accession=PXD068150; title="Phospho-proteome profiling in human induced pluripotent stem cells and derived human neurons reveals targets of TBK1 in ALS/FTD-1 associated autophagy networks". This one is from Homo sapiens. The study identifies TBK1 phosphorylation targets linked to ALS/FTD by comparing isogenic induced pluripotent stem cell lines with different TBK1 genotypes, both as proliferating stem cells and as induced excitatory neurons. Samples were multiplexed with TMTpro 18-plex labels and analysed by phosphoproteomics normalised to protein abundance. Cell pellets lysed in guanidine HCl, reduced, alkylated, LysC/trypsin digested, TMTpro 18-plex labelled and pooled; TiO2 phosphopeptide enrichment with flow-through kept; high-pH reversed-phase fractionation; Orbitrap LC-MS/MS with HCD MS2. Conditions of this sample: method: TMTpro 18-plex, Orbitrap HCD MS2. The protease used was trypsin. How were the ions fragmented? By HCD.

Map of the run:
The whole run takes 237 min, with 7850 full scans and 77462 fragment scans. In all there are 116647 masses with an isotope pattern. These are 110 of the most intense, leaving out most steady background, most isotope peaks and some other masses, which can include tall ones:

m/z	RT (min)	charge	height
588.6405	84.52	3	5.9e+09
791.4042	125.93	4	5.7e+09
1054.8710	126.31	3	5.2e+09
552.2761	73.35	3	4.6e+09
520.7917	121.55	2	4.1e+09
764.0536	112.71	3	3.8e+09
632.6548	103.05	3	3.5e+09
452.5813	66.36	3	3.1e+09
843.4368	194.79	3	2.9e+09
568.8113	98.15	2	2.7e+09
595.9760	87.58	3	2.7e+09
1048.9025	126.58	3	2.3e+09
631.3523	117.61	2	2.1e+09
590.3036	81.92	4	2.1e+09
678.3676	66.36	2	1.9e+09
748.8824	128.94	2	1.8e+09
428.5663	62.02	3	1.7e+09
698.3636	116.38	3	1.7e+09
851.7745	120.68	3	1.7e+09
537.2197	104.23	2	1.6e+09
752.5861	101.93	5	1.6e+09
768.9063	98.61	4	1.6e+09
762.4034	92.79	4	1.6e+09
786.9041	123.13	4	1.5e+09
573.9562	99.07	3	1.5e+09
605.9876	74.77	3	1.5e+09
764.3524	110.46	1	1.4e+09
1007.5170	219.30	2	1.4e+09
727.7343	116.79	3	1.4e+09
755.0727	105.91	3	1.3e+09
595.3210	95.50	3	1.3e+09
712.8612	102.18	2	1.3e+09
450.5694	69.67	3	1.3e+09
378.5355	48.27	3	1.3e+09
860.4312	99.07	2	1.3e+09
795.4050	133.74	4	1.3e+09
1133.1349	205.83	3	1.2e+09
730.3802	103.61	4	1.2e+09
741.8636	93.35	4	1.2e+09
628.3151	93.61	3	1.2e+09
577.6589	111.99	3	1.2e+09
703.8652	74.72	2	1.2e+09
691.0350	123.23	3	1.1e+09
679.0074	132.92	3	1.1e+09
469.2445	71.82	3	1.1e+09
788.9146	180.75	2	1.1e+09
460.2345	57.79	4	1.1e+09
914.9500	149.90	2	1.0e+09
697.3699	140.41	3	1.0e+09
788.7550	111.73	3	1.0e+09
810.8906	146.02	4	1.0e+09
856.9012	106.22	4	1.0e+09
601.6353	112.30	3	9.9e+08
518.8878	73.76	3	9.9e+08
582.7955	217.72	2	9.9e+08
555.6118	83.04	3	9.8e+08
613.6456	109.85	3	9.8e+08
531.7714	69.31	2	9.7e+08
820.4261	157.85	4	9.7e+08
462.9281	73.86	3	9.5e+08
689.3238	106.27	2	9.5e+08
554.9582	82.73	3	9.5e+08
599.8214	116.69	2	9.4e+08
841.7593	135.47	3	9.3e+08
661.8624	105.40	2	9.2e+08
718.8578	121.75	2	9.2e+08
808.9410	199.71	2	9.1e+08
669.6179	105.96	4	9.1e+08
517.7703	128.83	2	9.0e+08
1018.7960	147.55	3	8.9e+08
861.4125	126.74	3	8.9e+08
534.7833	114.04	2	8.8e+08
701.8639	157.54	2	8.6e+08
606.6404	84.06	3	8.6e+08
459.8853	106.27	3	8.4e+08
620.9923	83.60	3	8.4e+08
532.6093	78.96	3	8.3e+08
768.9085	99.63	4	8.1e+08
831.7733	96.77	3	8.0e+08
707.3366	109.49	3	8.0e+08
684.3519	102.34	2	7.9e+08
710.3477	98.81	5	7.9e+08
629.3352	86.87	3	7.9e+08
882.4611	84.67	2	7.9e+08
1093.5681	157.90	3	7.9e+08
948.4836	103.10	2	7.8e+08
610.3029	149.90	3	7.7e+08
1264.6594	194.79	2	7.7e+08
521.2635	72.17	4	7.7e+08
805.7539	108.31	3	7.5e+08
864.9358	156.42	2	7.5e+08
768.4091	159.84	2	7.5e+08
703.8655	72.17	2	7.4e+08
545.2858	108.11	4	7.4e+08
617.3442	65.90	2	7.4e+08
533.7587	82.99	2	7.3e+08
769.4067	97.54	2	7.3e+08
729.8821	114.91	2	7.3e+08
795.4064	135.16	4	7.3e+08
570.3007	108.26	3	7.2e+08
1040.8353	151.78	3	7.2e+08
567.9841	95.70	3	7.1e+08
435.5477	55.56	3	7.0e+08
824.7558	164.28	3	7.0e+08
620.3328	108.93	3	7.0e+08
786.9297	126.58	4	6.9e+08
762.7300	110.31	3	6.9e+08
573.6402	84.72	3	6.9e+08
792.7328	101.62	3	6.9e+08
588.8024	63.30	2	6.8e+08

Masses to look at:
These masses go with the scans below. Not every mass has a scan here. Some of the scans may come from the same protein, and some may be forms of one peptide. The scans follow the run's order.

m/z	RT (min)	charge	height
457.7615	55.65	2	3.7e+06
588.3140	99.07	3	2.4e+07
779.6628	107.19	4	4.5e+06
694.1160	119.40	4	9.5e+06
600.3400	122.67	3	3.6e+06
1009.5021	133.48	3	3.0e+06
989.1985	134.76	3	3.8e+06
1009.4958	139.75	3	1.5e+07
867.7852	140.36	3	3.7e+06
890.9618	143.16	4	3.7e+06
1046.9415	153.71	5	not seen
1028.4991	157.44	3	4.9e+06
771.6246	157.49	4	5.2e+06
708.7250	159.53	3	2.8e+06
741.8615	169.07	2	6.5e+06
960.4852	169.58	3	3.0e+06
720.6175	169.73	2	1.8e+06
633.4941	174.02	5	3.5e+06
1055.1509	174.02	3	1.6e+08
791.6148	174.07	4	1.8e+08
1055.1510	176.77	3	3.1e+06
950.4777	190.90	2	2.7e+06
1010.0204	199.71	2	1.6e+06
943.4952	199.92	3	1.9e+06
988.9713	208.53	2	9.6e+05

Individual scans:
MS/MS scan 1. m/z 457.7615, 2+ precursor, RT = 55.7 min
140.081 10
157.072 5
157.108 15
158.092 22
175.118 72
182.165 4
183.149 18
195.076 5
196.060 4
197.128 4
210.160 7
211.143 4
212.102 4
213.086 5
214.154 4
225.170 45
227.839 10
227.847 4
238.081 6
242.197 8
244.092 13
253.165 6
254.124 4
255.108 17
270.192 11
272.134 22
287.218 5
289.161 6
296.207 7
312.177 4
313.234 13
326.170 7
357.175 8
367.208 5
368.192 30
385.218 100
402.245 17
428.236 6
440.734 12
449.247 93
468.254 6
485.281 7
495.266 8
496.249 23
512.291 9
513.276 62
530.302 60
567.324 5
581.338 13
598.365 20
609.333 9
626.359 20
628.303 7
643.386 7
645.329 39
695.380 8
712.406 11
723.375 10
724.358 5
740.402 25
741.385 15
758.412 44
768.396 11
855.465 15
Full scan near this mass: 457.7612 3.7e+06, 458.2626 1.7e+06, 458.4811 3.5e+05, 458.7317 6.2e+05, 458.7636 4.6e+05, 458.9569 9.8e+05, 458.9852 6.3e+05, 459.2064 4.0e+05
Peak identities:
m/z 157.11: y1-H2O
m/z 158.09: y1-NH3
m/z 175.12: y1
m/z 242.20: a2
m/z 244.09: int DQ
m/z 253.17: b2-NH3
m/z 270.19: b2
m/z 272.13: y2-NH3
m/z 289.16: y2
m/z 357.18: int IDQ
m/z 367.21: b3-H2O
m/z 368.19: b3-NH3
m/z 385.22: b3
m/z 402.25: y3
m/z 449.25: prec-NH3++
m/z 485.28: a4
m/z 495.27: b4-H2O
m/z 496.25: b4-NH3
m/z 512.29: y4-H2O
m/z 513.28: b4
m/z 530.30: y4
m/z 598.37: a5
m/z 609.33: b5-NH3
m/z 626.36: b5
m/z 628.30: y5-NH3
m/z 645.33: y5
m/z 712.41: a6
m/z 723.38: b6-NH3
m/z 740.40: b6
m/z 741.39: y6-NH3
m/z 758.41: y6
Sequence: RIDQLNR (99%)
Source protein: MICOS complex subunit MIC60 (IMMT, Q16891)

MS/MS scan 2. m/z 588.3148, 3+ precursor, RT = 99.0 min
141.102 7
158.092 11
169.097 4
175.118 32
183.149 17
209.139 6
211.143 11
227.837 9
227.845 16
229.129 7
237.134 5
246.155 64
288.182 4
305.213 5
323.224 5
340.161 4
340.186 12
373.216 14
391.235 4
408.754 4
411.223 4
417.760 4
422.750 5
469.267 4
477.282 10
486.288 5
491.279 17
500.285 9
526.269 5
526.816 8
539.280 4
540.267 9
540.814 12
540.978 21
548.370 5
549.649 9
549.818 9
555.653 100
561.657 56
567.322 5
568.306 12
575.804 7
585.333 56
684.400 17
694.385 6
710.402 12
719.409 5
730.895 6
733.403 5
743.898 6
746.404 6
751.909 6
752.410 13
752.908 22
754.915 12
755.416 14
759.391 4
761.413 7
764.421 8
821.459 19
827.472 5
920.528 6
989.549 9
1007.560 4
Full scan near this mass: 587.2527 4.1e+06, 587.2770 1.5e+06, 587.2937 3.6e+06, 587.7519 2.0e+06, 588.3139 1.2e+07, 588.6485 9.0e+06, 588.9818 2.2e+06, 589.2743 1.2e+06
Peak identities:
m/z 158.09: y1-NH3
m/z 175.12: y1
m/z 183.15: int PL-CO
m/z 209.14: int VH-CO
m/z 211.14: int PL
m/z 229.13: y2-NH3
m/z 237.13: int VH
m/z 246.16: y2
m/z 288.18: b2++
m/z 305.21: tag ion
m/z 340.19: int PLE
m/z 373.22: b4-H3PO4++
m/z 411.22: int PLEA
m/z 422.75: b5-H3PO4++
m/z 491.28: b6-H3PO4++
m/z 540.27: b6++
m/z 540.81: b7-H3PO4++
m/z 555.65: prec-H3PO4+++
m/z 567.32: y5-H2O
m/z 568.31: y5-NH3
m/z 585.33: y5
m/z 684.40: y6
m/z 710.40: b10-H3PO4++
m/z 759.39: b10++
m/z 821.46: y7
m/z 920.53: y8
m/z 989.55: y9-H3PO4
Sequence: [+304.2071]-NRTS[+79.9663]VHVPLEAR (60%); else [+304.2071]-NRT[+79.9663]SVHVPLEAR (35%)
The site of the modification is ambiguous.
Source protein: Fibroblast growth factor receptor substrate 2 (FRS2, Q8WU20)

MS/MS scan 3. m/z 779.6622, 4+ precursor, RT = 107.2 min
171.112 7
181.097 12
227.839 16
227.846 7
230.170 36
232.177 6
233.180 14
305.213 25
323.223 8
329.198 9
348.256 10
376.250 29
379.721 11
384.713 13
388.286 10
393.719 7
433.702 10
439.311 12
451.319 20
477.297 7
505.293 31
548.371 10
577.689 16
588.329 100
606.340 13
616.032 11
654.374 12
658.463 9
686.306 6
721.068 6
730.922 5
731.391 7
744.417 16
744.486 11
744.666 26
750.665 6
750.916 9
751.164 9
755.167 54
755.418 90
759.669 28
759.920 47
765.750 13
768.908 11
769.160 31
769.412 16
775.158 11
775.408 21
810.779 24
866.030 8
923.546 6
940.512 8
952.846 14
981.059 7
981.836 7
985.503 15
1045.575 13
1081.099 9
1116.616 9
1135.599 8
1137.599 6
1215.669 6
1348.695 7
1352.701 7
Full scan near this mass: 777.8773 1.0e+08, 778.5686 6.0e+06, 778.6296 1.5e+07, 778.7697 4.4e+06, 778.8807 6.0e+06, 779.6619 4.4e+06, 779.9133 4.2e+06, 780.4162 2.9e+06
Peak identities:
m/z 305.21: tag ion
m/z 348.26: a1
m/z 376.25: b1
m/z 439.31: y3+++
m/z 451.32: y1
m/z 477.30: a2
m/z 505.29: b2
m/z 577.69: y7+++
m/z 588.33: b3-H3PO4
m/z 616.03: y8+++
m/z 654.37: y9+++
m/z 658.46: y3++
m/z 686.31: b3
m/z 721.07: y11+++
m/z 744.49: y5++
m/z 755.17: prec-H3PO4++++
m/z 755.42: prec-H3PO4++++ isotope
m/z 775.16: prec-H2O++++
m/z 775.41: prec-NH3++++
m/z 810.78: y14+++
m/z 866.03: y7++
m/z 923.55: y8++
m/z 981.06: y9++
m/z 1045.58: y10++
m/z 1081.10: y11++
m/z 1116.62: y12++
m/z 1215.67: y14++
Sequence: [+304.2071]-AET[+79.9663]PTAAEDDNEGDK[+304.2071]K[+304.2071]K[+304.2071] (90%); else [+304.2071]-AETPT[+79.9663]AAEDDNEGDK[+304.2071]K[+304.2071]K[+304.2071] (10%)
The site of the modification is ambiguous.
Source protein: Eukaryotic translation initiation factor 5B (EIF5B, O60841)

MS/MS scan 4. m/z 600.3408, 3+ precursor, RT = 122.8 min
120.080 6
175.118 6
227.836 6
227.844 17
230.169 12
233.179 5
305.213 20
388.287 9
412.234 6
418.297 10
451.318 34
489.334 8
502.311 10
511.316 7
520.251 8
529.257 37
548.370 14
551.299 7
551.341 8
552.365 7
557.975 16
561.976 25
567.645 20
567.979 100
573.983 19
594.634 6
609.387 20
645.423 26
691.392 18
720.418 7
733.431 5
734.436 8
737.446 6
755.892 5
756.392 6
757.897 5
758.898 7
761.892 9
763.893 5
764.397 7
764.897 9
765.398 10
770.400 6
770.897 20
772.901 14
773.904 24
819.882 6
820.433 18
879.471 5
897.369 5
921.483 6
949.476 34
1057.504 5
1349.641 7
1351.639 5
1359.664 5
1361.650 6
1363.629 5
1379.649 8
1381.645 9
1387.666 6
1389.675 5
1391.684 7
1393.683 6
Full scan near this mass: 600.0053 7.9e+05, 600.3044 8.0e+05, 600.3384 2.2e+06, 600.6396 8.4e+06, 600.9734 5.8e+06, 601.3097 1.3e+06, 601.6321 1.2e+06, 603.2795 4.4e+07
Peak identities:
m/z 305.21: tag ion
m/z 418.30: b1
m/z 451.32: y1
m/z 489.33: b2
m/z 548.37: a3
m/z 552.37: y2
m/z 609.39: y3
m/z 691.39: b4
m/z 720.42: y4-NH3
m/z 737.45: y4
m/z 820.43: b5
m/z 921.48: a6
m/z 949.48: b6
Sequence: [+304.2071]-IASDEEIQGTK[+304.2071] (99%)
Source protein: Palladin (PALLD, Q8WX93)

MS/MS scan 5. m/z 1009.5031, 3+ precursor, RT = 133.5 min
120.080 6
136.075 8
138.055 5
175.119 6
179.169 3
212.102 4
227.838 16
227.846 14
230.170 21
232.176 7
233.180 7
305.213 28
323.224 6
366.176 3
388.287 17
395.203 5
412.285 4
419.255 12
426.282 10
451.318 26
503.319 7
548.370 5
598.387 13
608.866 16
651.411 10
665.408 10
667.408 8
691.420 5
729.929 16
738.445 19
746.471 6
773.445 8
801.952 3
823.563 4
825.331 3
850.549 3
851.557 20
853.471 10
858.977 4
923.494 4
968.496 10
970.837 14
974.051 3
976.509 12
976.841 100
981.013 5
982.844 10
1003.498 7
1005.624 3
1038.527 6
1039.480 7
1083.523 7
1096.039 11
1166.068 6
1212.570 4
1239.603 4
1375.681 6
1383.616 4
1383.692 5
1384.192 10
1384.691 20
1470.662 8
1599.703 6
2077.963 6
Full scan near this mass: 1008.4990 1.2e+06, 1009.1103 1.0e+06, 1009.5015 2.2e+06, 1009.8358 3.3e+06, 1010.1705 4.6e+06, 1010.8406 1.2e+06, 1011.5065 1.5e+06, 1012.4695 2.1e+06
Peak identities:
m/z 120.08: F immonium
m/z 212.10: int PN
m/z 305.21: tag ion
m/z 366.18: int PGPN
m/z 419.26: b1
m/z 426.28: b2++
m/z 451.32: y1
m/z 503.32: b4++
m/z 598.39: y2
m/z 608.87: b6++
m/z 665.41: b7++
m/z 667.41: y3-H3PO4
m/z 729.93: b8++
m/z 738.45: y4-H3PO4
m/z 773.45: b9++
m/z 801.95: b10++
m/z 823.56: a2
m/z 851.56: b2
m/z 853.47: y5-H3PO4
m/z 858.98: b11++
m/z 923.49: b12++
m/z 968.50: y6-H3PO4
m/z 976.84: prec-H3PO4+++
m/z 981.01: b13++
m/z 1003.50: prec-H2O+++
m/z 1005.62: b4
m/z 1038.53: b14++
m/z 1039.48: y17-H3PO4++
m/z 1083.52: y7-H3PO4
m/z 1096.04: b15++
m/z 1166.07: b17-H3PO4++
m/z 1212.57: y8-H3PO4
m/z 1239.60: b18-H3PO4++
m/z 1470.66: y11-H3PO4
m/z 1599.70: y12-H3PO4
m/z 2077.96: y17-H3PO4
Sequence: [+304.2071]-NK[+304.2071]PGPNIESGNEDDDAS[+79.9663]FK[+304.2071] (99%)
Source protein: Eukaryotic translation initiation factor 5B (EIF5B, O60841)

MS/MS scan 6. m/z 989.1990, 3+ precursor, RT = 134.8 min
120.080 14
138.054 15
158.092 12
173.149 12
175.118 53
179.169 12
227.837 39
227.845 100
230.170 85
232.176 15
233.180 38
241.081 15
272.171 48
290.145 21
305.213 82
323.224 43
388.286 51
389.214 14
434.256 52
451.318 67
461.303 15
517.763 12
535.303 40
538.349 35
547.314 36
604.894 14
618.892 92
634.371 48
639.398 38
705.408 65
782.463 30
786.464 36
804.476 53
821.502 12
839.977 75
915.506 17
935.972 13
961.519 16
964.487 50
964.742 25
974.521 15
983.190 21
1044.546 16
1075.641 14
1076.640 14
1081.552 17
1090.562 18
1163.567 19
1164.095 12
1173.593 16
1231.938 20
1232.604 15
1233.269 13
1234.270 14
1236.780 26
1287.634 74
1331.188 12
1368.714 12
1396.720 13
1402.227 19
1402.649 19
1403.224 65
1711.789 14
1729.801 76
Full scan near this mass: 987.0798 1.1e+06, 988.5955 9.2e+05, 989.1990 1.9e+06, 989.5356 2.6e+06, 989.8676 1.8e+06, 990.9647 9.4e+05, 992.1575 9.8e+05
Peak identities:
m/z 120.08: F immonium
m/z 305.21: tag ion
m/z 434.26: b1
m/z 451.32: y1
m/z 535.30: b2
m/z 538.35: y2
m/z 618.89: b6++
m/z 634.37: b3
m/z 639.40: y3
m/z 705.41: b4
m/z 782.46: b9++
m/z 786.46: y4
m/z 804.48: b5
m/z 839.98: b10++
m/z 915.51: y5
m/z 961.52: b12++
m/z 983.19: prec-H2O+++
m/z 1044.55: y6
m/z 1081.55: y13++
m/z 1090.56: b14++
m/z 1164.10: b15++
m/z 1173.59: y7
m/z 1236.78: b6
m/z 1287.63: y8
m/z 1402.65: y9
m/z 1711.79: y12-H2O
m/z 1729.80: y12
Sequence: [+304.2071]-ETVAVK[+304.2071]PTEN[+0.9840]NEEEFTSK[+304.2071] (95%)
Source protein: Eukaryotic translation initiation factor 5B (EIF5B, O60841)

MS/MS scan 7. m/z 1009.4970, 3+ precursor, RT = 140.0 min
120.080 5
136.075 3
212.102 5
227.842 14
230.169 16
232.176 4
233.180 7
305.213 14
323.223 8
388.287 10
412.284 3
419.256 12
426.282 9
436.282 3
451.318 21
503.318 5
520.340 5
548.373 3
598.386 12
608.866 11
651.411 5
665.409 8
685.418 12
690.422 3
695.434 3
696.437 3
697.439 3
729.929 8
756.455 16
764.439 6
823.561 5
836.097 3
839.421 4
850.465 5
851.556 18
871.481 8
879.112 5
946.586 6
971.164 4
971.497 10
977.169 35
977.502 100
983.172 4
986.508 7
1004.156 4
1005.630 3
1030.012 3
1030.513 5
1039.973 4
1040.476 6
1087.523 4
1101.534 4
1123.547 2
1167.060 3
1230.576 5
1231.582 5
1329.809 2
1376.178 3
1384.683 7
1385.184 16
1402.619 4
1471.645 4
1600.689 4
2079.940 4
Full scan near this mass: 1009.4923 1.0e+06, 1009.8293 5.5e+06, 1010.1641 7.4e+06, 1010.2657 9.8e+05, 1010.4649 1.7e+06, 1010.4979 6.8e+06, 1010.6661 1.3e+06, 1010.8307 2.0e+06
Same precursor as scan 5, but 6 min later. A modification may sit on another residue here, which would move the fragments between the two sites. The peaks in common include that scan's b2++, b4, b4++, b6++, b7++, b8++, y1 and y2.
Peak identities:
m/z 120.08: F immonium
m/z 305.21: tag ion
m/z 419.26: b1
m/z 426.28: b2++
m/z 451.32: y1
m/z 503.32: b4++
m/z 598.39: y2
m/z 608.87: b6++
m/z 665.41: b7++
m/z 685.42: y3
m/z 729.93: b8++
m/z 756.46: y4
m/z 764.44: b9-H3PO4++
m/z 823.56: a2
m/z 851.56: b2
m/z 871.48: y5
m/z 986.51: y6
m/z 1005.63: b4
m/z 1101.53: y7
m/z 1230.58: y8
m/z 1231.58: y8 isotope
m/z 1329.81: b7
Sequence: [+304.2071]-NK[+304.2071]PGPNIES[+79.9663]GNEDDDASFK[+304.2071] (90%)
Source protein: Eukaryotic translation initiation factor 5B (EIF5B, O60841)

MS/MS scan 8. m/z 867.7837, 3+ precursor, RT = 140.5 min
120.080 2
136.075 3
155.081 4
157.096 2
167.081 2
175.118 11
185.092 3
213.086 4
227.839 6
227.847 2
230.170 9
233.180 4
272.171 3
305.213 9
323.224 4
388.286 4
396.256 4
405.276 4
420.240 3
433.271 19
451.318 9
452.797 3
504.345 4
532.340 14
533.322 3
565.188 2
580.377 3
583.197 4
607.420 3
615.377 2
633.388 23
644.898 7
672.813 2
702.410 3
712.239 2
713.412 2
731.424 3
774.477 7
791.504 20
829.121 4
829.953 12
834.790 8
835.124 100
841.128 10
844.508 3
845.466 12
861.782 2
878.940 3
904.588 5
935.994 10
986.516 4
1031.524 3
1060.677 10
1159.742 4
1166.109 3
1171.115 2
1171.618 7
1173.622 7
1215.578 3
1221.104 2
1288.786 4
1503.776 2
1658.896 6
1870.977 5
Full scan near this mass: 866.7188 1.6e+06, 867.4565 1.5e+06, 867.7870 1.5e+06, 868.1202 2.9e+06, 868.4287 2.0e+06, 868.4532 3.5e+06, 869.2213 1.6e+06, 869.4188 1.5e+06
Peak identities:
m/z 157.10: int VG
m/z 167.08: int PS-H2O
m/z 175.12: y1
m/z 185.09: int PS
m/z 213.09: int PD
m/z 305.21: tag ion
m/z 396.26: y4++
m/z 405.28: a1
m/z 433.27: b1
m/z 452.80: y5++
m/z 504.35: a2
m/z 532.34: b2
m/z 580.38: y8++
m/z 607.42: y2
m/z 615.38: b3-H2O
m/z 633.39: b3
m/z 644.90: y9++
m/z 702.41: y10++
m/z 713.41: b4-NH3
m/z 774.48: y4-NH3
m/z 791.50: y4
m/z 829.95: y13-H3PO4++
m/z 835.12: prec-H3PO4+++
m/z 845.47: b5
m/z 861.78: prec-H2O+++
m/z 878.94: y13++
m/z 904.59: y5
m/z 935.99: y15-H3PO4++
m/z 986.52: y16-H3PO4++
m/z 1031.52: b7
m/z 1060.68: y7
m/z 1159.74: y8
m/z 1215.58: b9-H3PO4
m/z 1288.79: y9
m/z 1658.90: y13-H3PO4
m/z 1870.98: y15-H3PO4
Sequence: [+304.2071]-QVTPDGES[+79.9663]DEVGVIPSK[+304.2071]R (99%)
Source protein: Disks large homolog 1 (DLG1, Q12959)

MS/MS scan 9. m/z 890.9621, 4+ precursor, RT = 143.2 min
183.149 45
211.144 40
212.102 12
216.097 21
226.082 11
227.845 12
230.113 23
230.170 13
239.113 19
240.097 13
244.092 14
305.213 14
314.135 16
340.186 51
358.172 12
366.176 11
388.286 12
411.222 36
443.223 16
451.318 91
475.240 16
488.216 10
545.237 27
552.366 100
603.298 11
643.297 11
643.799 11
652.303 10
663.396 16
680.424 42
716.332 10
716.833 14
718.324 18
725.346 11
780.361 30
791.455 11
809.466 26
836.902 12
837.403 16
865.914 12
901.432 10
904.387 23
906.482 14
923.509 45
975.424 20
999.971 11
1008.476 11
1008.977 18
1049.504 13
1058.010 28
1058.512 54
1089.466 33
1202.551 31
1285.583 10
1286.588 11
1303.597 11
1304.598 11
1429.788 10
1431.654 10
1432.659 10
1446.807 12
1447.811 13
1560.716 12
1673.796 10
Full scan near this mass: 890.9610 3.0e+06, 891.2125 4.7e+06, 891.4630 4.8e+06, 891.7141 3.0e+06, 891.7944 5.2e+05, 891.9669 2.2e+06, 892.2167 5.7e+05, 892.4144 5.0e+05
Peak identities:
m/z 183.15: int PL-CO
m/z 211.14: int PL
m/z 212.10: int TQ-H2O
m/z 216.10: int TN
m/z 230.11: int TQ
m/z 239.11: b2
m/z 244.09: int QD
m/z 305.21: tag ion
m/z 340.19: int PLE
m/z 358.17: int TQQ
m/z 411.22: int PLEA
m/z 451.32: y1
m/z 475.24: b4
m/z 488.22: b9++
m/z 545.24: b11++
m/z 552.37: y2
m/z 603.30: b5
m/z 643.30: b13-H2O++
m/z 643.80: b13-H2O++ isotope
m/z 652.30: b13++
m/z 663.40: y3-NH3
m/z 680.42: y3
m/z 716.33: b14++
m/z 716.83: b14++ isotope
m/z 718.32: b6
m/z 780.36: b15++
m/z 791.46: y4-H2O
m/z 809.47: y4
m/z 836.90: b16++
m/z 837.40: b16++ isotope
m/z 904.39: b8
m/z 906.48: y5-NH3
m/z 923.51: y5
m/z 975.42: b9
m/z 999.97: b20-NH3++
m/z 1008.48: b20++
m/z 1008.98: b20++ isotope
m/z 1049.50: b21-NH3++
m/z 1058.01: b21++
m/z 1058.51: b21++ isotope
m/z 1089.47: b11
m/z 1202.55: b12
m/z 1285.58: b13-H2O
m/z 1286.59: b13-H2O isotope
m/z 1303.60: b13
m/z 1304.60: b13 isotope
m/z 1429.79: y10-NH3
m/z 1431.65: b14
m/z 1432.66: b14 isotope
m/z 1446.81: y10
m/z 1447.81: y10 isotope
Sequence: HTHVQDGEAGGITQQIGATNVPLEAINEQTK[+304.2071] (99%)
Source protein: Eukaryotic translation initiation factor 5B (EIF5B, O60841)

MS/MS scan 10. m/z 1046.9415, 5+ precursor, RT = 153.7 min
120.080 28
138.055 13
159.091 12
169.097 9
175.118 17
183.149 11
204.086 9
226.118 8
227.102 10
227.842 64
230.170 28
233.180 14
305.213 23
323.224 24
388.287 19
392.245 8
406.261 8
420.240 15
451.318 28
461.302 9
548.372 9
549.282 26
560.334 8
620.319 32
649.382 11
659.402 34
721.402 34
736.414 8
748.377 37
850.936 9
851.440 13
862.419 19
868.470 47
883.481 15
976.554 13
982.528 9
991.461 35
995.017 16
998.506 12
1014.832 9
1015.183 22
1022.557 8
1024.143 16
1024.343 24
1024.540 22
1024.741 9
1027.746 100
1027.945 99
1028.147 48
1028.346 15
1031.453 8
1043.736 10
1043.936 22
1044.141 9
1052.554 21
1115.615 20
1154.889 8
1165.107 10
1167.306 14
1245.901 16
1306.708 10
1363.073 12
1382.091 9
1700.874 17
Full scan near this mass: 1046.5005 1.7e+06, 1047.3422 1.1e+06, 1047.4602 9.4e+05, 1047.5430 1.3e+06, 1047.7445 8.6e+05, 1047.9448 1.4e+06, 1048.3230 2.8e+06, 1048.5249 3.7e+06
Peak identities:
m/z 175.12: y1
m/z 305.21: tag ion
m/z 392.25: a1
m/z 420.24: b1
m/z 549.28: b2
m/z 620.32: b3
m/z 748.38: b4
m/z 850.94: y13-H3PO4++
m/z 851.44: y13-H3PO4++ isotope
m/z 862.42: b5
m/z 991.46: b6
m/z 1031.45: b7-NH3
m/z 1115.62: y15-H3PO4++
m/z 1700.87: y13-H3PO4
Sequence: [+304.2071]-DEAQNEGPATESEAPLK[+304.2071]EDGLLPK[+304.2071]PLSS[+79.9663]GGEEEEK[+304.2071]PR (45%); else [+304.2071]-DEAQNEGPATESEAPLK[+304.2071]EDGLLPK[+304.2071]PLS[+79.9663]SGGEEEEK[+304.2071]PR (40%)
The site of the modification is ambiguous.
Source protein: Cell cycle and apoptosis regulator protein 2 (CCAR2, Q8N163)

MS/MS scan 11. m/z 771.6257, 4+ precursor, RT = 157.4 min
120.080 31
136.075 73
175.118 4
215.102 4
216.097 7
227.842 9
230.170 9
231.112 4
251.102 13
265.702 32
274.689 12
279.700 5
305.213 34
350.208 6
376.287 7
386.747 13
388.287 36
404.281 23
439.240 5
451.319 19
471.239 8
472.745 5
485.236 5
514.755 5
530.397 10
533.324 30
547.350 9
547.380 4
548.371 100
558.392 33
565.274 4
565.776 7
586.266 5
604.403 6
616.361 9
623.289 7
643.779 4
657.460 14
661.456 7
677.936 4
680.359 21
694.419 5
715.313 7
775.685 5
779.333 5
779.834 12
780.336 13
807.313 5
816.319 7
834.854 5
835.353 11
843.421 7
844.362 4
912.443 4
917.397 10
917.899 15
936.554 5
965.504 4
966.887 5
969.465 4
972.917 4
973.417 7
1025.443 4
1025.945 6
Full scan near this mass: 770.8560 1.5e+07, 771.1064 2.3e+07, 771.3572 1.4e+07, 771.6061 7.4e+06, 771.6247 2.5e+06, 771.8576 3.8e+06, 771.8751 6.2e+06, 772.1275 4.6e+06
Peak identities:
m/z 120.08: F immonium
m/z 136.08: Y immonium
m/z 274.69: y2++
m/z 305.21: tag ion
m/z 376.29: a1
m/z 404.28: b1
m/z 451.32: y1
m/z 533.32: b2
m/z 547.35: int NK[+304.2071]
m/z 547.38: y4++
m/z 548.37: y2
m/z 604.40: y5++
m/z 616.36: b3-CH4SO
m/z 661.46: y3
m/z 677.94: y6++
m/z 680.36: b3
m/z 694.42: int FNK[+304.2071]
m/z 843.42: b4
m/z 912.44: b5-H3PO4
m/z 965.50: y11++
m/z 969.47: b6-H3PO4
Sequence: [+304.2071]-VEM[+15.9949]YS[+79.9663]GSDDDDDFNK[+304.2071]LPK[+304.2071] (85%); else [+304.2071]-VEM[+15.9949]YSGS[+79.9663]DDDDDFNK[+304.2071]LPK[+304.2071] (15%)
The site of the modification is ambiguous.
Source protein: Eukaryotic translation initiation factor 5B (EIF5B, O60841)

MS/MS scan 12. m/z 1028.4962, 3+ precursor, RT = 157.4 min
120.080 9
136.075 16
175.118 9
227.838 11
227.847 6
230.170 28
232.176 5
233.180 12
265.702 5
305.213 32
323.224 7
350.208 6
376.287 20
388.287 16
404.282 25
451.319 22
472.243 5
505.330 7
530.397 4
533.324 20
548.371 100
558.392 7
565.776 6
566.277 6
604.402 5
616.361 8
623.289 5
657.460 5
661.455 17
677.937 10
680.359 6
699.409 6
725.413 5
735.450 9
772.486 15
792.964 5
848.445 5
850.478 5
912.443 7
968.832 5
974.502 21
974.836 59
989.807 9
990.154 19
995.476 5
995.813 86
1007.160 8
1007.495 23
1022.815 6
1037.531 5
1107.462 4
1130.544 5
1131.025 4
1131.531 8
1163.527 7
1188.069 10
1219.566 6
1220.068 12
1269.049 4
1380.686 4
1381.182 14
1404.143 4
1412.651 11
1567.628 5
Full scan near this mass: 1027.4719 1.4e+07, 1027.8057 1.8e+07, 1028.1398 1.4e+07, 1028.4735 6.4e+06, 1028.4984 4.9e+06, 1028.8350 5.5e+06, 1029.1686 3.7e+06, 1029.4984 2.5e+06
The same neutral mass as scan 11, at another charge and at about the same time. Shared peaks include scan 11's b1, b2, b3, y1, y2, y3, y5++ and y6++.
Peak identities:
m/z 120.08: F immonium
m/z 136.08: Y immonium
m/z 305.21: tag ion
m/z 376.29: a1
m/z 404.28: b1
m/z 451.32: y1
m/z 505.33: a2
m/z 533.32: b2
m/z 548.37: y2
m/z 604.40: y5++
m/z 616.36: b3-CH4SO
m/z 661.46: y3
m/z 677.94: y6++
m/z 680.36: b3
m/z 735.45: y7++
m/z 792.96: y8++
m/z 850.48: y9++
m/z 912.44: b5-H3PO4
m/z 1007.16: prec-CH4SO+++
m/z 1007.50: prec-CH4SO+++ isotope
m/z 1022.82: prec-NH3+++
m/z 1037.53: y13++
m/z 1219.57: b16-H3PO4++
m/z 1220.07: b16-H3PO4++ isotope
Sequence: [+304.2071]-VEM[+15.9949]YS[+79.9663]GSDDDDDFNK[+304.2071]LPK[+304.2071] (90%); else [+304.2071]-VEM[+15.9949]YSGS[+79.9663]DDDDDFNK[+304.2071]LPK[+304.2071] (5%)
The site of the modification is ambiguous.
Source protein: Eukaryotic translation initiation factor 5B (EIF5B, O60841)

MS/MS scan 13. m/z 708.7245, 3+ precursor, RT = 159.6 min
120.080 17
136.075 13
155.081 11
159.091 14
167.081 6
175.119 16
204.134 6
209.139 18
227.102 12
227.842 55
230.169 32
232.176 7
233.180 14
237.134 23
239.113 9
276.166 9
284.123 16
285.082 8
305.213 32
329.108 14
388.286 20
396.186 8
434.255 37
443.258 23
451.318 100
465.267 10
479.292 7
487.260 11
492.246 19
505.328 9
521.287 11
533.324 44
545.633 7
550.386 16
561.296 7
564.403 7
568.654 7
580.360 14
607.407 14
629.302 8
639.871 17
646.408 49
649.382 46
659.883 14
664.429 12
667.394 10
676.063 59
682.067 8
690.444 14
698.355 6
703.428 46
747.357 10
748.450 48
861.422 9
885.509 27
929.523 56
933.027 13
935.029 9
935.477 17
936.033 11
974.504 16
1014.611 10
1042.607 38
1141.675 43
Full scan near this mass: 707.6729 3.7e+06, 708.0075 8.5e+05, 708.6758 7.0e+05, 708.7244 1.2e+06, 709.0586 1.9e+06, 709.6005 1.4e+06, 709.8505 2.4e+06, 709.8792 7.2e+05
Peak identities:
m/z 155.08: int GP
m/z 209.14: int VH-CO
m/z 227.10: int PE
m/z 237.13: int VH
m/z 284.12: int GPE
m/z 305.21: tag ion
m/z 434.26: b1
m/z 443.26: y5-H3PO4++
m/z 451.32: y1
m/z 492.25: y5++
m/z 505.33: a2
m/z 533.32: b2
m/z 580.36: y2
m/z 639.87: b9++
m/z 646.41: b3
m/z 649.38: y3-H3PO4
m/z 676.06: prec-H3PO4+++
m/z 703.43: b4
m/z 747.36: y3
m/z 748.45: y4-H3PO4
m/z 885.51: y5-H3PO4
m/z 929.52: b6
m/z 1014.61: a7
m/z 1042.61: b7
m/z 1141.68: b8
Sequence: [+304.2071]-EVIGPELVHVS[+79.9663]EK[+304.2071] (99%)
Source protein: Disks large homolog 1 (DLG1, Q12959)

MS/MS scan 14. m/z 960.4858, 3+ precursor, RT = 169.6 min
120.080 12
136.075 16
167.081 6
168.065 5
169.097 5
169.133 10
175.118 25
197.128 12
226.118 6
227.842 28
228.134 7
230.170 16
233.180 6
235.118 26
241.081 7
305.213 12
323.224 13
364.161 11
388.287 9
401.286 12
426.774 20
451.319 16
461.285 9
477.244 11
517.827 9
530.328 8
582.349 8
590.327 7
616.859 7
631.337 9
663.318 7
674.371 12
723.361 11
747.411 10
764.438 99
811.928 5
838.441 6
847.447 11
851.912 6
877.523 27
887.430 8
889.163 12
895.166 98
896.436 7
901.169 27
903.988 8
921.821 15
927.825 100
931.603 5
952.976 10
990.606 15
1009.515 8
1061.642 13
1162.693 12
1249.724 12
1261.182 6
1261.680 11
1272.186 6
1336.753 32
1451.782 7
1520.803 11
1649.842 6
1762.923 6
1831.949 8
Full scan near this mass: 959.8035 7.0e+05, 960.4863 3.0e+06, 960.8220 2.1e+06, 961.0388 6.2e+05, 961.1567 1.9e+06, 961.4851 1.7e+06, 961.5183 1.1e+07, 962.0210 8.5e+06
Peak identities:
m/z 175.12: y1
m/z 235.12: int PH
m/z 305.21: tag ion
m/z 364.16: int PHE
m/z 401.29: y3
m/z 426.77: b2++
m/z 461.29: b3-H3PO4++
m/z 477.24: int IPHE
m/z 517.83: b4-H3PO4++
m/z 530.33: y4
m/z 582.35: b5-H3PO4++
m/z 590.33: int PHELI
m/z 631.34: b5++
m/z 723.36: b7-H3PO4++
m/z 747.41: y6-NH3
m/z 764.44: y6
m/z 877.52: y7
m/z 896.44: b11-H3PO4++
m/z 927.83: prec-H3PO4+++
m/z 952.98: b12-H3PO4++
m/z 990.61: y8
m/z 1009.52: b13-H3PO4++
m/z 1061.64: y9
m/z 1162.69: y10
m/z 1249.72: y11
m/z 1336.75: y12
m/z 1451.78: y13
m/z 1520.80: y14-H3PO4
m/z 1649.84: y15-H3PO4
m/z 1762.92: y16-H3PO4
Sequence: [+304.2071]-K[+304.2071]DS[+79.9663]LES[+79.9663]DSSTAIIPHELIR (99%)
Source protein: Suppressor of fused homolog (SUFU, Q9UMX1)

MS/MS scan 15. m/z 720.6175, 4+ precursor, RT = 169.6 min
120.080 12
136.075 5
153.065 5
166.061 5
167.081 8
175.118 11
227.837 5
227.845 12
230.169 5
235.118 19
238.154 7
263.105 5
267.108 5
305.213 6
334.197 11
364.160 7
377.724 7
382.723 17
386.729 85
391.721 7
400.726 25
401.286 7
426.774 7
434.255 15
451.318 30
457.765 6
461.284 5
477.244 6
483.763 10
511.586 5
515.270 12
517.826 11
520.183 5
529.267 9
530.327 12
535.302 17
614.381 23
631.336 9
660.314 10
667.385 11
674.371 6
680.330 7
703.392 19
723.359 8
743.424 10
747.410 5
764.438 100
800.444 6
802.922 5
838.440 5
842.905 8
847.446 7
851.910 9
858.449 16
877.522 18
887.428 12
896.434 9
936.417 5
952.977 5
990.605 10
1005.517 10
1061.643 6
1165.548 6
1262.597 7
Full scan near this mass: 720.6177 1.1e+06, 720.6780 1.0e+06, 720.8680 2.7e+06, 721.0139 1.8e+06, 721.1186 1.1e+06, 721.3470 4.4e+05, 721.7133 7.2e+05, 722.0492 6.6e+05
Same neutral mass as scan 14, at another charge and at about the same time. Shared peaks include scan 14's b5++, y1, y3, y4, y6, y7, y8 and y9.
Peak identities:
m/z 175.12: y1
m/z 305.21: tag ion
m/z 334.20: y5++
m/z 364.16: int PHE
m/z 382.72: y6++
m/z 401.29: y3
m/z 426.77: b2++
m/z 461.28: b3-H3PO4++
m/z 477.24: int IPHE
m/z 517.83: b4-H3PO4++
m/z 530.33: y4
m/z 631.34: b5++
m/z 667.39: y5
m/z 723.36: b7-H3PO4++
m/z 747.41: y6-NH3
m/z 764.44: y6
m/z 877.52: y7
m/z 896.43: b11-H3PO4++
m/z 936.42: b11-H2O++
m/z 952.98: b12-H3PO4++
m/z 990.61: y8
m/z 1061.64: y9
Sequence: [+304.2071]-K[+304.2071]DS[+79.9663]LES[+79.9663]DSSTAIIPHELIR (85%); else [+304.2071]-K[+304.2071]DS[+79.9663]LESDS[+79.9663]STAIIPHELIR (5%)
The site of the modification is ambiguous.
Source protein: Suppressor of fused homolog (SUFU, Q9UMX1)

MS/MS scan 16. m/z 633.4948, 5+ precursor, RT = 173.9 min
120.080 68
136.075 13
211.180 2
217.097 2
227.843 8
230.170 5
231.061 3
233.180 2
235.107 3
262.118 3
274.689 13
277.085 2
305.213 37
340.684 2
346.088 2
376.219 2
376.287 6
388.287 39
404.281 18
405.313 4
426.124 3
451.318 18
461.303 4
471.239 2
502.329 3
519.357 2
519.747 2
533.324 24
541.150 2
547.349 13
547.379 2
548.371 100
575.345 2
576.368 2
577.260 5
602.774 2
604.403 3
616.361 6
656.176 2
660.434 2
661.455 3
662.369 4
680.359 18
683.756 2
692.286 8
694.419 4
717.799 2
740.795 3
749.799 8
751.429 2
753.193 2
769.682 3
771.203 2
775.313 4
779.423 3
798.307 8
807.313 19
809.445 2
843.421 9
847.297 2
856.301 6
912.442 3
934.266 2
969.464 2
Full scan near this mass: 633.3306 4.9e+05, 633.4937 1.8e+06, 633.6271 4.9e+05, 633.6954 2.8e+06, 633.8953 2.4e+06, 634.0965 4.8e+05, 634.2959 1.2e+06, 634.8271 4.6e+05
Compared with scan 11, the neutral mass is about 79.96 Da heavier. Recurring here: scan 11's b3, b4, y1, y2, y2++, y3, y4++ and y5++.
Peak identities:
m/z 120.08: F immonium
m/z 136.08: Y immonium
m/z 231.06: int DD
m/z 262.12: int FN
m/z 274.69: y2++
m/z 277.09: int EM[+15.9949]
m/z 305.21: tag ion
m/z 346.09: int DDD
m/z 376.29: a1
m/z 404.28: b1
m/z 451.32: y1
m/z 519.36: int NK[+304.2071]-CO
m/z 533.32: b2
m/z 547.35: int NK[+304.2071]
m/z 547.38: y4++
m/z 548.37: y2
m/z 604.40: y5++
m/z 616.36: b3-CH4SO
m/z 660.43: int NK[+304.2071]L
m/z 661.46: y3
m/z 680.36: b3
m/z 694.42: int FNK[+304.2071]
m/z 779.42: b4-CH4SO
m/z 809.45: int DFNK[+304.2071]
m/z 843.42: b4
m/z 912.44: b5-H3PO4
m/z 969.46: b6-H3PO4
Sequence: [+304.2071]-VEM[+15.9949]YS[+79.9663]GS[+79.9663]DDDDDFNK[+304.2071]LPK[+304.2071] (99%)
Source protein: Eukaryotic translation initiation factor 5B (EIF5B, O60841)

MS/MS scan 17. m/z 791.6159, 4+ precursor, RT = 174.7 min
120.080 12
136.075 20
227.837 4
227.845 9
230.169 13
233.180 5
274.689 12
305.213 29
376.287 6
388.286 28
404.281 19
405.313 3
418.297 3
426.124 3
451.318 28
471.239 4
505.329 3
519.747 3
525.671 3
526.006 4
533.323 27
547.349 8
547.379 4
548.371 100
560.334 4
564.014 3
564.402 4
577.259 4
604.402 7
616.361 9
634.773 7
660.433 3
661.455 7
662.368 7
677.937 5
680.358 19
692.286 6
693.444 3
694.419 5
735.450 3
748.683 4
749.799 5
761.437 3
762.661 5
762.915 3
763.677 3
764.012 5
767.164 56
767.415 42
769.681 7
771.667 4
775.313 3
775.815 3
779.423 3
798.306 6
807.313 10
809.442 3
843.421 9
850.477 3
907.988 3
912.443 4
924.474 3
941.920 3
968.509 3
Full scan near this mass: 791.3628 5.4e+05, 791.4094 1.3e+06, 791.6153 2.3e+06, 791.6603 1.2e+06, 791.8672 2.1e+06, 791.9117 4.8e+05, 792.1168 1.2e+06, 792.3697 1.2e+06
Same neutral mass as scan 16, in a different charge state. Recurring here: scan 16's b3, b4, y1, y2, y2++, y3, y4++ and y5++.
Peak identities:
m/z 120.08: F immonium
m/z 136.08: Y immonium
m/z 274.69: y2++
m/z 305.21: tag ion
m/z 376.29: a1
m/z 404.28: b1
m/z 451.32: y1
m/z 505.33: a2
m/z 533.32: b2
m/z 547.35: int NK[+304.2071]
m/z 547.38: y4++
m/z 548.37: y2
m/z 604.40: y5++
m/z 616.36: b3-CH4SO
m/z 660.43: int NK[+304.2071]L
m/z 661.46: y3
m/z 677.94: y6++
m/z 680.36: b3
m/z 694.42: int FNK[+304.2071]
m/z 735.45: y7++
m/z 779.42: b4-CH4SO
m/z 809.44: int DFNK[+304.2071]
m/z 843.42: b4
m/z 850.48: y9++
m/z 907.99: y10++
m/z 912.44: b5-H3PO4
Sequence: [+304.2071]-VEM[+15.9949]YS[+79.9663]GS[+79.9663]DDDDDFNK[+304.2071]LPK[+304.2071] (99%)
Source protein: Eukaryotic translation initiation factor 5B (EIF5B, O60841)

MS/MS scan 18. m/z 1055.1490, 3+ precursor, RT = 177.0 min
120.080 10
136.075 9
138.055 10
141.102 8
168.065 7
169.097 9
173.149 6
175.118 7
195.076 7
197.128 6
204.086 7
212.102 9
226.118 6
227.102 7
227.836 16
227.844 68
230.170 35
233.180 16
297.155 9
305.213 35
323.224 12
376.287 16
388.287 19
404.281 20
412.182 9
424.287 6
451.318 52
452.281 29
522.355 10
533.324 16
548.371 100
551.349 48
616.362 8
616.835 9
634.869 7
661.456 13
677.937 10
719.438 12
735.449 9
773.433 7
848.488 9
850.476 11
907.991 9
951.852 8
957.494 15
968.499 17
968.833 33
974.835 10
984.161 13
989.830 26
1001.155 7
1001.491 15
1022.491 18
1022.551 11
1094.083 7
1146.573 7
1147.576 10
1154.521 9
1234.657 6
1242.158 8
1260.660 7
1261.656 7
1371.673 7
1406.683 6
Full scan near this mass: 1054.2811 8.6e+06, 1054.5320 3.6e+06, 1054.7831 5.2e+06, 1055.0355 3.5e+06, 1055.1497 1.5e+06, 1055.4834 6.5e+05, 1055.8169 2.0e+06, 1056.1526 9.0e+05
Peak identities:
m/z 120.08: F immonium
m/z 136.08: Y immonium
m/z 305.21: tag ion
m/z 376.29: a1
m/z 404.28: b1
m/z 451.32: y1
m/z 533.32: b2
m/z 548.37: y2
m/z 616.36: b3-CH4SO
m/z 661.46: y3
m/z 677.94: y6++
m/z 735.45: y7++
m/z 850.48: y9++
m/z 907.99: y10++
m/z 1022.49: prec-H3PO4+++
Sequence: [+304.2071]-VEM[+15.9949]YS[+79.9663]GS[+79.9663]DDDDDFNK[+304.2071]LPK[+304.2071] (40%); else [+304.2071]-VEM[+15.9949]Y[+79.9663]S[+79.9663]GSDDDDDFNK[+304.2071]LPK[+304.2071] (35%); else [+304.2071]-VEM[+15.9949]Y[+79.9663]SGS[+79.9663]DDDDDFNK[+304.2071]LPK[+304.2071] (20%)
The site of the modification is ambiguous.
Source protein: Eukaryotic translation initiation factor 5B (EIF5B, O60841)

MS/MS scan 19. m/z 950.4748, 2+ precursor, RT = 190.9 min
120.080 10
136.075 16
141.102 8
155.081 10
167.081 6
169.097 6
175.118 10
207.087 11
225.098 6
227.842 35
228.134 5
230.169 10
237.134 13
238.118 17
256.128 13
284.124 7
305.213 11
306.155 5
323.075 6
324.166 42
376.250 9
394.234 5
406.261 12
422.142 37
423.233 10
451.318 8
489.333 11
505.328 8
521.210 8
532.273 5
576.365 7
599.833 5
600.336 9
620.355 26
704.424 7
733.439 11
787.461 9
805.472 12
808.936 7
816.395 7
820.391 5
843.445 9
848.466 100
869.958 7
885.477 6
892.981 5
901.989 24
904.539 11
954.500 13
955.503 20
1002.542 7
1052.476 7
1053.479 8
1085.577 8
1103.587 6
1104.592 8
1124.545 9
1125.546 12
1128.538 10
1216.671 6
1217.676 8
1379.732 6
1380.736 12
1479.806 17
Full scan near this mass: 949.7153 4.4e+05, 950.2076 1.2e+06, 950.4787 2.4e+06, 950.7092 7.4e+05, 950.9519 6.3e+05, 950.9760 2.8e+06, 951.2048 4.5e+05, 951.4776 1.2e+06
Peak identities:
m/z 136.08: Y immonium
m/z 155.08: int PG
m/z 237.13: int VH
m/z 238.12: int PGT-H2O
m/z 256.13: int PGT
m/z 305.21: tag ion
m/z 324.17: y3-H3PO4
m/z 406.26: b1
m/z 422.14: y3
m/z 423.23: y4-H3PO4
m/z 505.33: b2
m/z 521.21: y4
m/z 532.27: int PGTLY
m/z 620.36: b3
m/z 733.44: b4
m/z 848.47: b5
m/z 954.50: y9-H3PO4
m/z 1002.54: b7
m/z 1052.48: y9
m/z 1053.48: y9 isotope
m/z 1085.58: b8-H2O
m/z 1103.59: b8
m/z 1216.67: b9
m/z 1217.68: b9 isotope
m/z 1379.73: b10
Sequence: [+304.2071]-TVDLDPGTLYVHS[+79.9663]V (99%)
Source protein: Cationic amino acid transporter 3 (SLC7A3, Q8WY07)

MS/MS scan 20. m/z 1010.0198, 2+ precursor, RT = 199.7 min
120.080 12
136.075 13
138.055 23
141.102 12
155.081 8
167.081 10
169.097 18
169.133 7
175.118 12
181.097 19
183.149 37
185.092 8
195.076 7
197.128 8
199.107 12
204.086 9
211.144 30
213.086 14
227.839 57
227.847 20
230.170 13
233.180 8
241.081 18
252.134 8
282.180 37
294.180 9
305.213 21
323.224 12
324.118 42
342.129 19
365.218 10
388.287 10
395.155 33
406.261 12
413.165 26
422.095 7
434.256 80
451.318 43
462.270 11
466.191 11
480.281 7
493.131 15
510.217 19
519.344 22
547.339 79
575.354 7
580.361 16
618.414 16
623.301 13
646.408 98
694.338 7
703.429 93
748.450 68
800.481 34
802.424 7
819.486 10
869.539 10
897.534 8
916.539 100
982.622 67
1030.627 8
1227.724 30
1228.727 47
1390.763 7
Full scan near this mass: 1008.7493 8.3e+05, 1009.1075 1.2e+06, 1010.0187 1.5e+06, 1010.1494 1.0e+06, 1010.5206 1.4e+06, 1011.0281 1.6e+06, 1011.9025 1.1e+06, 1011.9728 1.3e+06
Peak identities:
m/z 241.08: b2-H3PO4
m/z 282.18: int APL
m/z 305.21: tag ion
m/z 342.13: b3-H3PO4
m/z 413.17: b4-H3PO4
m/z 422.10: b3-H2O
m/z 451.32: y1
m/z 480.28: int PLAPT
m/z 493.13: b4-H2O
m/z 510.22: b5-H3PO4
m/z 580.36: y2
m/z 623.30: b6-H3PO4
m/z 694.34: b7-H3PO4
m/z 748.45: y4
m/z 819.49: y5
m/z 916.54: y6
m/z 1227.72: y9
Sequence: [+42.0106]-S[+79.9663]ETAPLAPTIPAPAEK[+304.2071] (98%)
Source protein: Histone H1.3 (H1-3, P16402)

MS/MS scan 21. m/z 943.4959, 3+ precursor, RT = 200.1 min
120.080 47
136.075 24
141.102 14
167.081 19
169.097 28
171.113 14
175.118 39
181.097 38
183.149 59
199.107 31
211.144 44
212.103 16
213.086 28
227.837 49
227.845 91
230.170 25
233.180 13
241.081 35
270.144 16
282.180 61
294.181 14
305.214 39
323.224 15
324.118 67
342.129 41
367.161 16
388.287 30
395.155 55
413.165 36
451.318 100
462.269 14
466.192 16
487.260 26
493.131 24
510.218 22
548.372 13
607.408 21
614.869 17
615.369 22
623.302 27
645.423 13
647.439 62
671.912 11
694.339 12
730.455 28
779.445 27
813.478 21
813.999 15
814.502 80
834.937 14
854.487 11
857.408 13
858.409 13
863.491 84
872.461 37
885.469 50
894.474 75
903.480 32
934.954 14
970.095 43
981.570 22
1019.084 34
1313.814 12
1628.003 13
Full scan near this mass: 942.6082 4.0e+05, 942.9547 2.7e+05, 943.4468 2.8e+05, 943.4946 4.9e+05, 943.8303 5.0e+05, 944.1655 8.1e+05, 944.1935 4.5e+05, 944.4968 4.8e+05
Peak identities:
m/z 241.08: b2-H3PO4
m/z 270.14: int TAP
m/z 282.18: int APL
m/z 305.21: tag ion
m/z 342.13: b3-H3PO4
m/z 413.17: b4-H3PO4
m/z 451.32: y1
m/z 493.13: b4-H2O
m/z 510.22: b5-H3PO4
m/z 623.30: b6-H3PO4
m/z 647.44: y3
m/z 694.34: b7-H3PO4
m/z 730.46: y8-H3PO4++
m/z 779.45: y8++
m/z 814.50: y10-H3PO4++
m/z 854.49: y10-H2O++
m/z 863.49: y10++
m/z 970.10: y13-H3PO4++
m/z 1019.08: y13++
m/z 1628.00: y10-H3PO4
Sequence: [+42.0106]-S[+79.9663]ETAPLAPTIPAPAEK[+304.2071]T[+79.9663]PVK[+304.2071] (75%); else [+42.0106]-SET[+79.9663]APLAPTIPAPAEK[+304.2071]T[+79.9663]PVK[+304.2071] (25%)
The site of the modification is ambiguous.
Source protein: Histone H1.3 (H1-3, P16402)

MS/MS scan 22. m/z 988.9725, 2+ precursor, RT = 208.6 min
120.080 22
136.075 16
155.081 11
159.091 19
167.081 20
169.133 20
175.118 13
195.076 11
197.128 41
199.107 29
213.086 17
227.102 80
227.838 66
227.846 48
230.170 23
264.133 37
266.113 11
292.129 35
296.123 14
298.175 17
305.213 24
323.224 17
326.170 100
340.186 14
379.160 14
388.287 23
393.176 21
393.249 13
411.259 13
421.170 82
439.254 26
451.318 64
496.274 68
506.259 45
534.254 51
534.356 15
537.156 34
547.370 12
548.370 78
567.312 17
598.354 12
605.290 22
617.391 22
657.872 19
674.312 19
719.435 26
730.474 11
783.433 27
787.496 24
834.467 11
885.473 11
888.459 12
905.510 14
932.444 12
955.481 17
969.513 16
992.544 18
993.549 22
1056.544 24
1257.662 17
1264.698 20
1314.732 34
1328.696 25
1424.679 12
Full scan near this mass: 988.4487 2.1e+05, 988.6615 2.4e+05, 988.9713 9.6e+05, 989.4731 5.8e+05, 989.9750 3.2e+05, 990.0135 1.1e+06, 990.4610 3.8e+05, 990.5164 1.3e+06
Peak identities:
m/z 159.09: W immonium
m/z 213.09: b2-H3PO4
m/z 305.21: tag ion
m/z 451.32: y1
m/z 534.36: y2-CH4SO
m/z 537.16: b4
m/z 598.35: y2
m/z 719.44: y4-CH4SO
m/z 783.43: y4
m/z 905.51: y5-CH4SO
m/z 969.51: y5
m/z 992.54: y6-CH4SO
m/z 993.55: y6-CH4SO isotope
m/z 1056.54: y6
Sequence: [+42.0106]-TS[+79.9663]PEIASLSWGQM[+15.9949]K[+304.2071] (80%); else [+42.0106]-T[+79.9663]SPEIASLSWGQM[+15.9949]K[+304.2071] (5%); else something unlisted (15%)
The site of the modification is ambiguous.
Source protein: Mth938 domain-containing protein (AAMDC, Q9H7C9)

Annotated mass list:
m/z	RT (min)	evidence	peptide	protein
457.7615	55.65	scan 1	RIDQLNR	IMMT
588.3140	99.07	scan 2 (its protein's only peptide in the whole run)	[+304.2071]-NRTS[+79.9663]VHVPLEAR (site uncertain)	FRS2 (rests on one peptide)
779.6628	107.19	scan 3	[+304.2071]-AET[+79.9663]PTAAEDDNEGDK[+304.2071]K[+304.2071]K[+304.2071] (site uncertain)	EIF5B
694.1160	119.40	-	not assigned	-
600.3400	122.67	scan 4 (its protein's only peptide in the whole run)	[+304.2071]-IASDEEIQGTK[+304.2071]	PALLD (rests on one peptide)
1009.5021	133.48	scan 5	[+304.2071]-NK[+304.2071]PGPNIESGNEDDDAS[+79.9663]FK[+304.2071]	EIF5B
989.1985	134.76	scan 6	[+304.2071]-ETVAVK[+304.2071]PTEN[+0.9840]NEEEFTSK[+304.2071]	EIF5B
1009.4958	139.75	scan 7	[+304.2071]-NK[+304.2071]PGPNIES[+79.9663]GNEDDDASFK[+304.2071]	EIF5B
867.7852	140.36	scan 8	[+304.2071]-QVTPDGES[+79.9663]DEVGVIPSK[+304.2071]R	DLG1
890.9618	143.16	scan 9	HTHVQDGEAGGITQQIGATNVPLEAINEQTK[+304.2071]	EIF5B
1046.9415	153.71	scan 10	[+304.2071]-DEAQNEGPATESEAPLK[+304.2071]EDGLLPK[+304.2071]PLSS[+79.9663]GGEEEEK[+304.2071]PR (site uncertain)	CCAR2
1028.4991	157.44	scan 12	[+304.2071]-VEM[+15.9949]YS[+79.9663]GSDDDDDFNK[+304.2071]LPK[+304.2071] (site uncertain)	EIF5B
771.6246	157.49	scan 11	[+304.2071]-VEM[+15.9949]YS[+79.9663]GSDDDDDFNK[+304.2071]LPK[+304.2071] (site uncertain)	EIF5B
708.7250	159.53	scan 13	[+304.2071]-EVIGPELVHVS[+79.9663]EK[+304.2071]	DLG1
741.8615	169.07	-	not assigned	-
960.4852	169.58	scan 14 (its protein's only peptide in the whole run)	[+304.2071]-K[+304.2071]DS[+79.9663]LES[+79.9663]DSSTAIIPHELIR	SUFU (rests on one peptide)
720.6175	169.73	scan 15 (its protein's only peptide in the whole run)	[+304.2071]-K[+304.2071]DS[+79.9663]LES[+79.9663]DSSTAIIPHELIR (site uncertain)	SUFU (rests on one peptide)
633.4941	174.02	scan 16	[+304.2071]-VEM[+15.9949]YS[+79.9663]GS[+79.9663]DDDDDFNK[+304.2071]LPK[+304.2071]	EIF5B
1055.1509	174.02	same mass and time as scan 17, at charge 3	[+304.2071]-VEM[+15.9949]YS[+79.9663]GS[+79.9663]DDDDDFNK[+304.2071]LPK[+304.2071]	EIF5B
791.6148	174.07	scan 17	[+304.2071]-VEM[+15.9949]YS[+79.9663]GS[+79.9663]DDDDDFNK[+304.2071]LPK[+304.2071]	EIF5B
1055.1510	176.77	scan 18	[+304.2071]-VEM[+15.9949]YS[+79.9663]GS[+79.9663]DDDDDFNK[+304.2071]LPK[+304.2071] (site uncertain)	EIF5B
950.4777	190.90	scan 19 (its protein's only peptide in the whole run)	[+304.2071]-TVDLDPGTLYVHS[+79.9663]V	SLC7A3 (rests on one peptide)
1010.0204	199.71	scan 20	[+42.0106]-S[+79.9663]ETAPLAPTIPAPAEK[+304.2071]	H1-3
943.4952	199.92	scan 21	[+42.0106]-S[+79.9663]ETAPLAPTIPAPAEK[+304.2071]T[+79.9663]PVK[+304.2071] (site uncertain)	H1-3
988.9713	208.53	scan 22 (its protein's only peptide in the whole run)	[+42.0106]-TS[+79.9663]PEIASLSWGQM[+15.9949]K[+304.2071] (site uncertain)	AAMDC (rests on one peptide)

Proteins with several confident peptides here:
- Scans 3, 5, 6, 7, 9, 11, 12, 16, 17 and 18: 5 peptides of Eukaryotic translation initiation factor 5B (EIF5B, O60841). These scans cover residues 77-94, 131-148, 206-224, 299-315 and 653-683 of its 1220 residues.
- Scans 8 and 13: 2 peptides of Disks large homolog 1 (DLG1, Q12959). These scans cover residues 128-140 and 628-645 of its 904 residues.
- Scans 20 and 21: 2 peptides of Histone H1.3 (H1-3, P16402). These scans cover residues 2-21 of its 221 residues.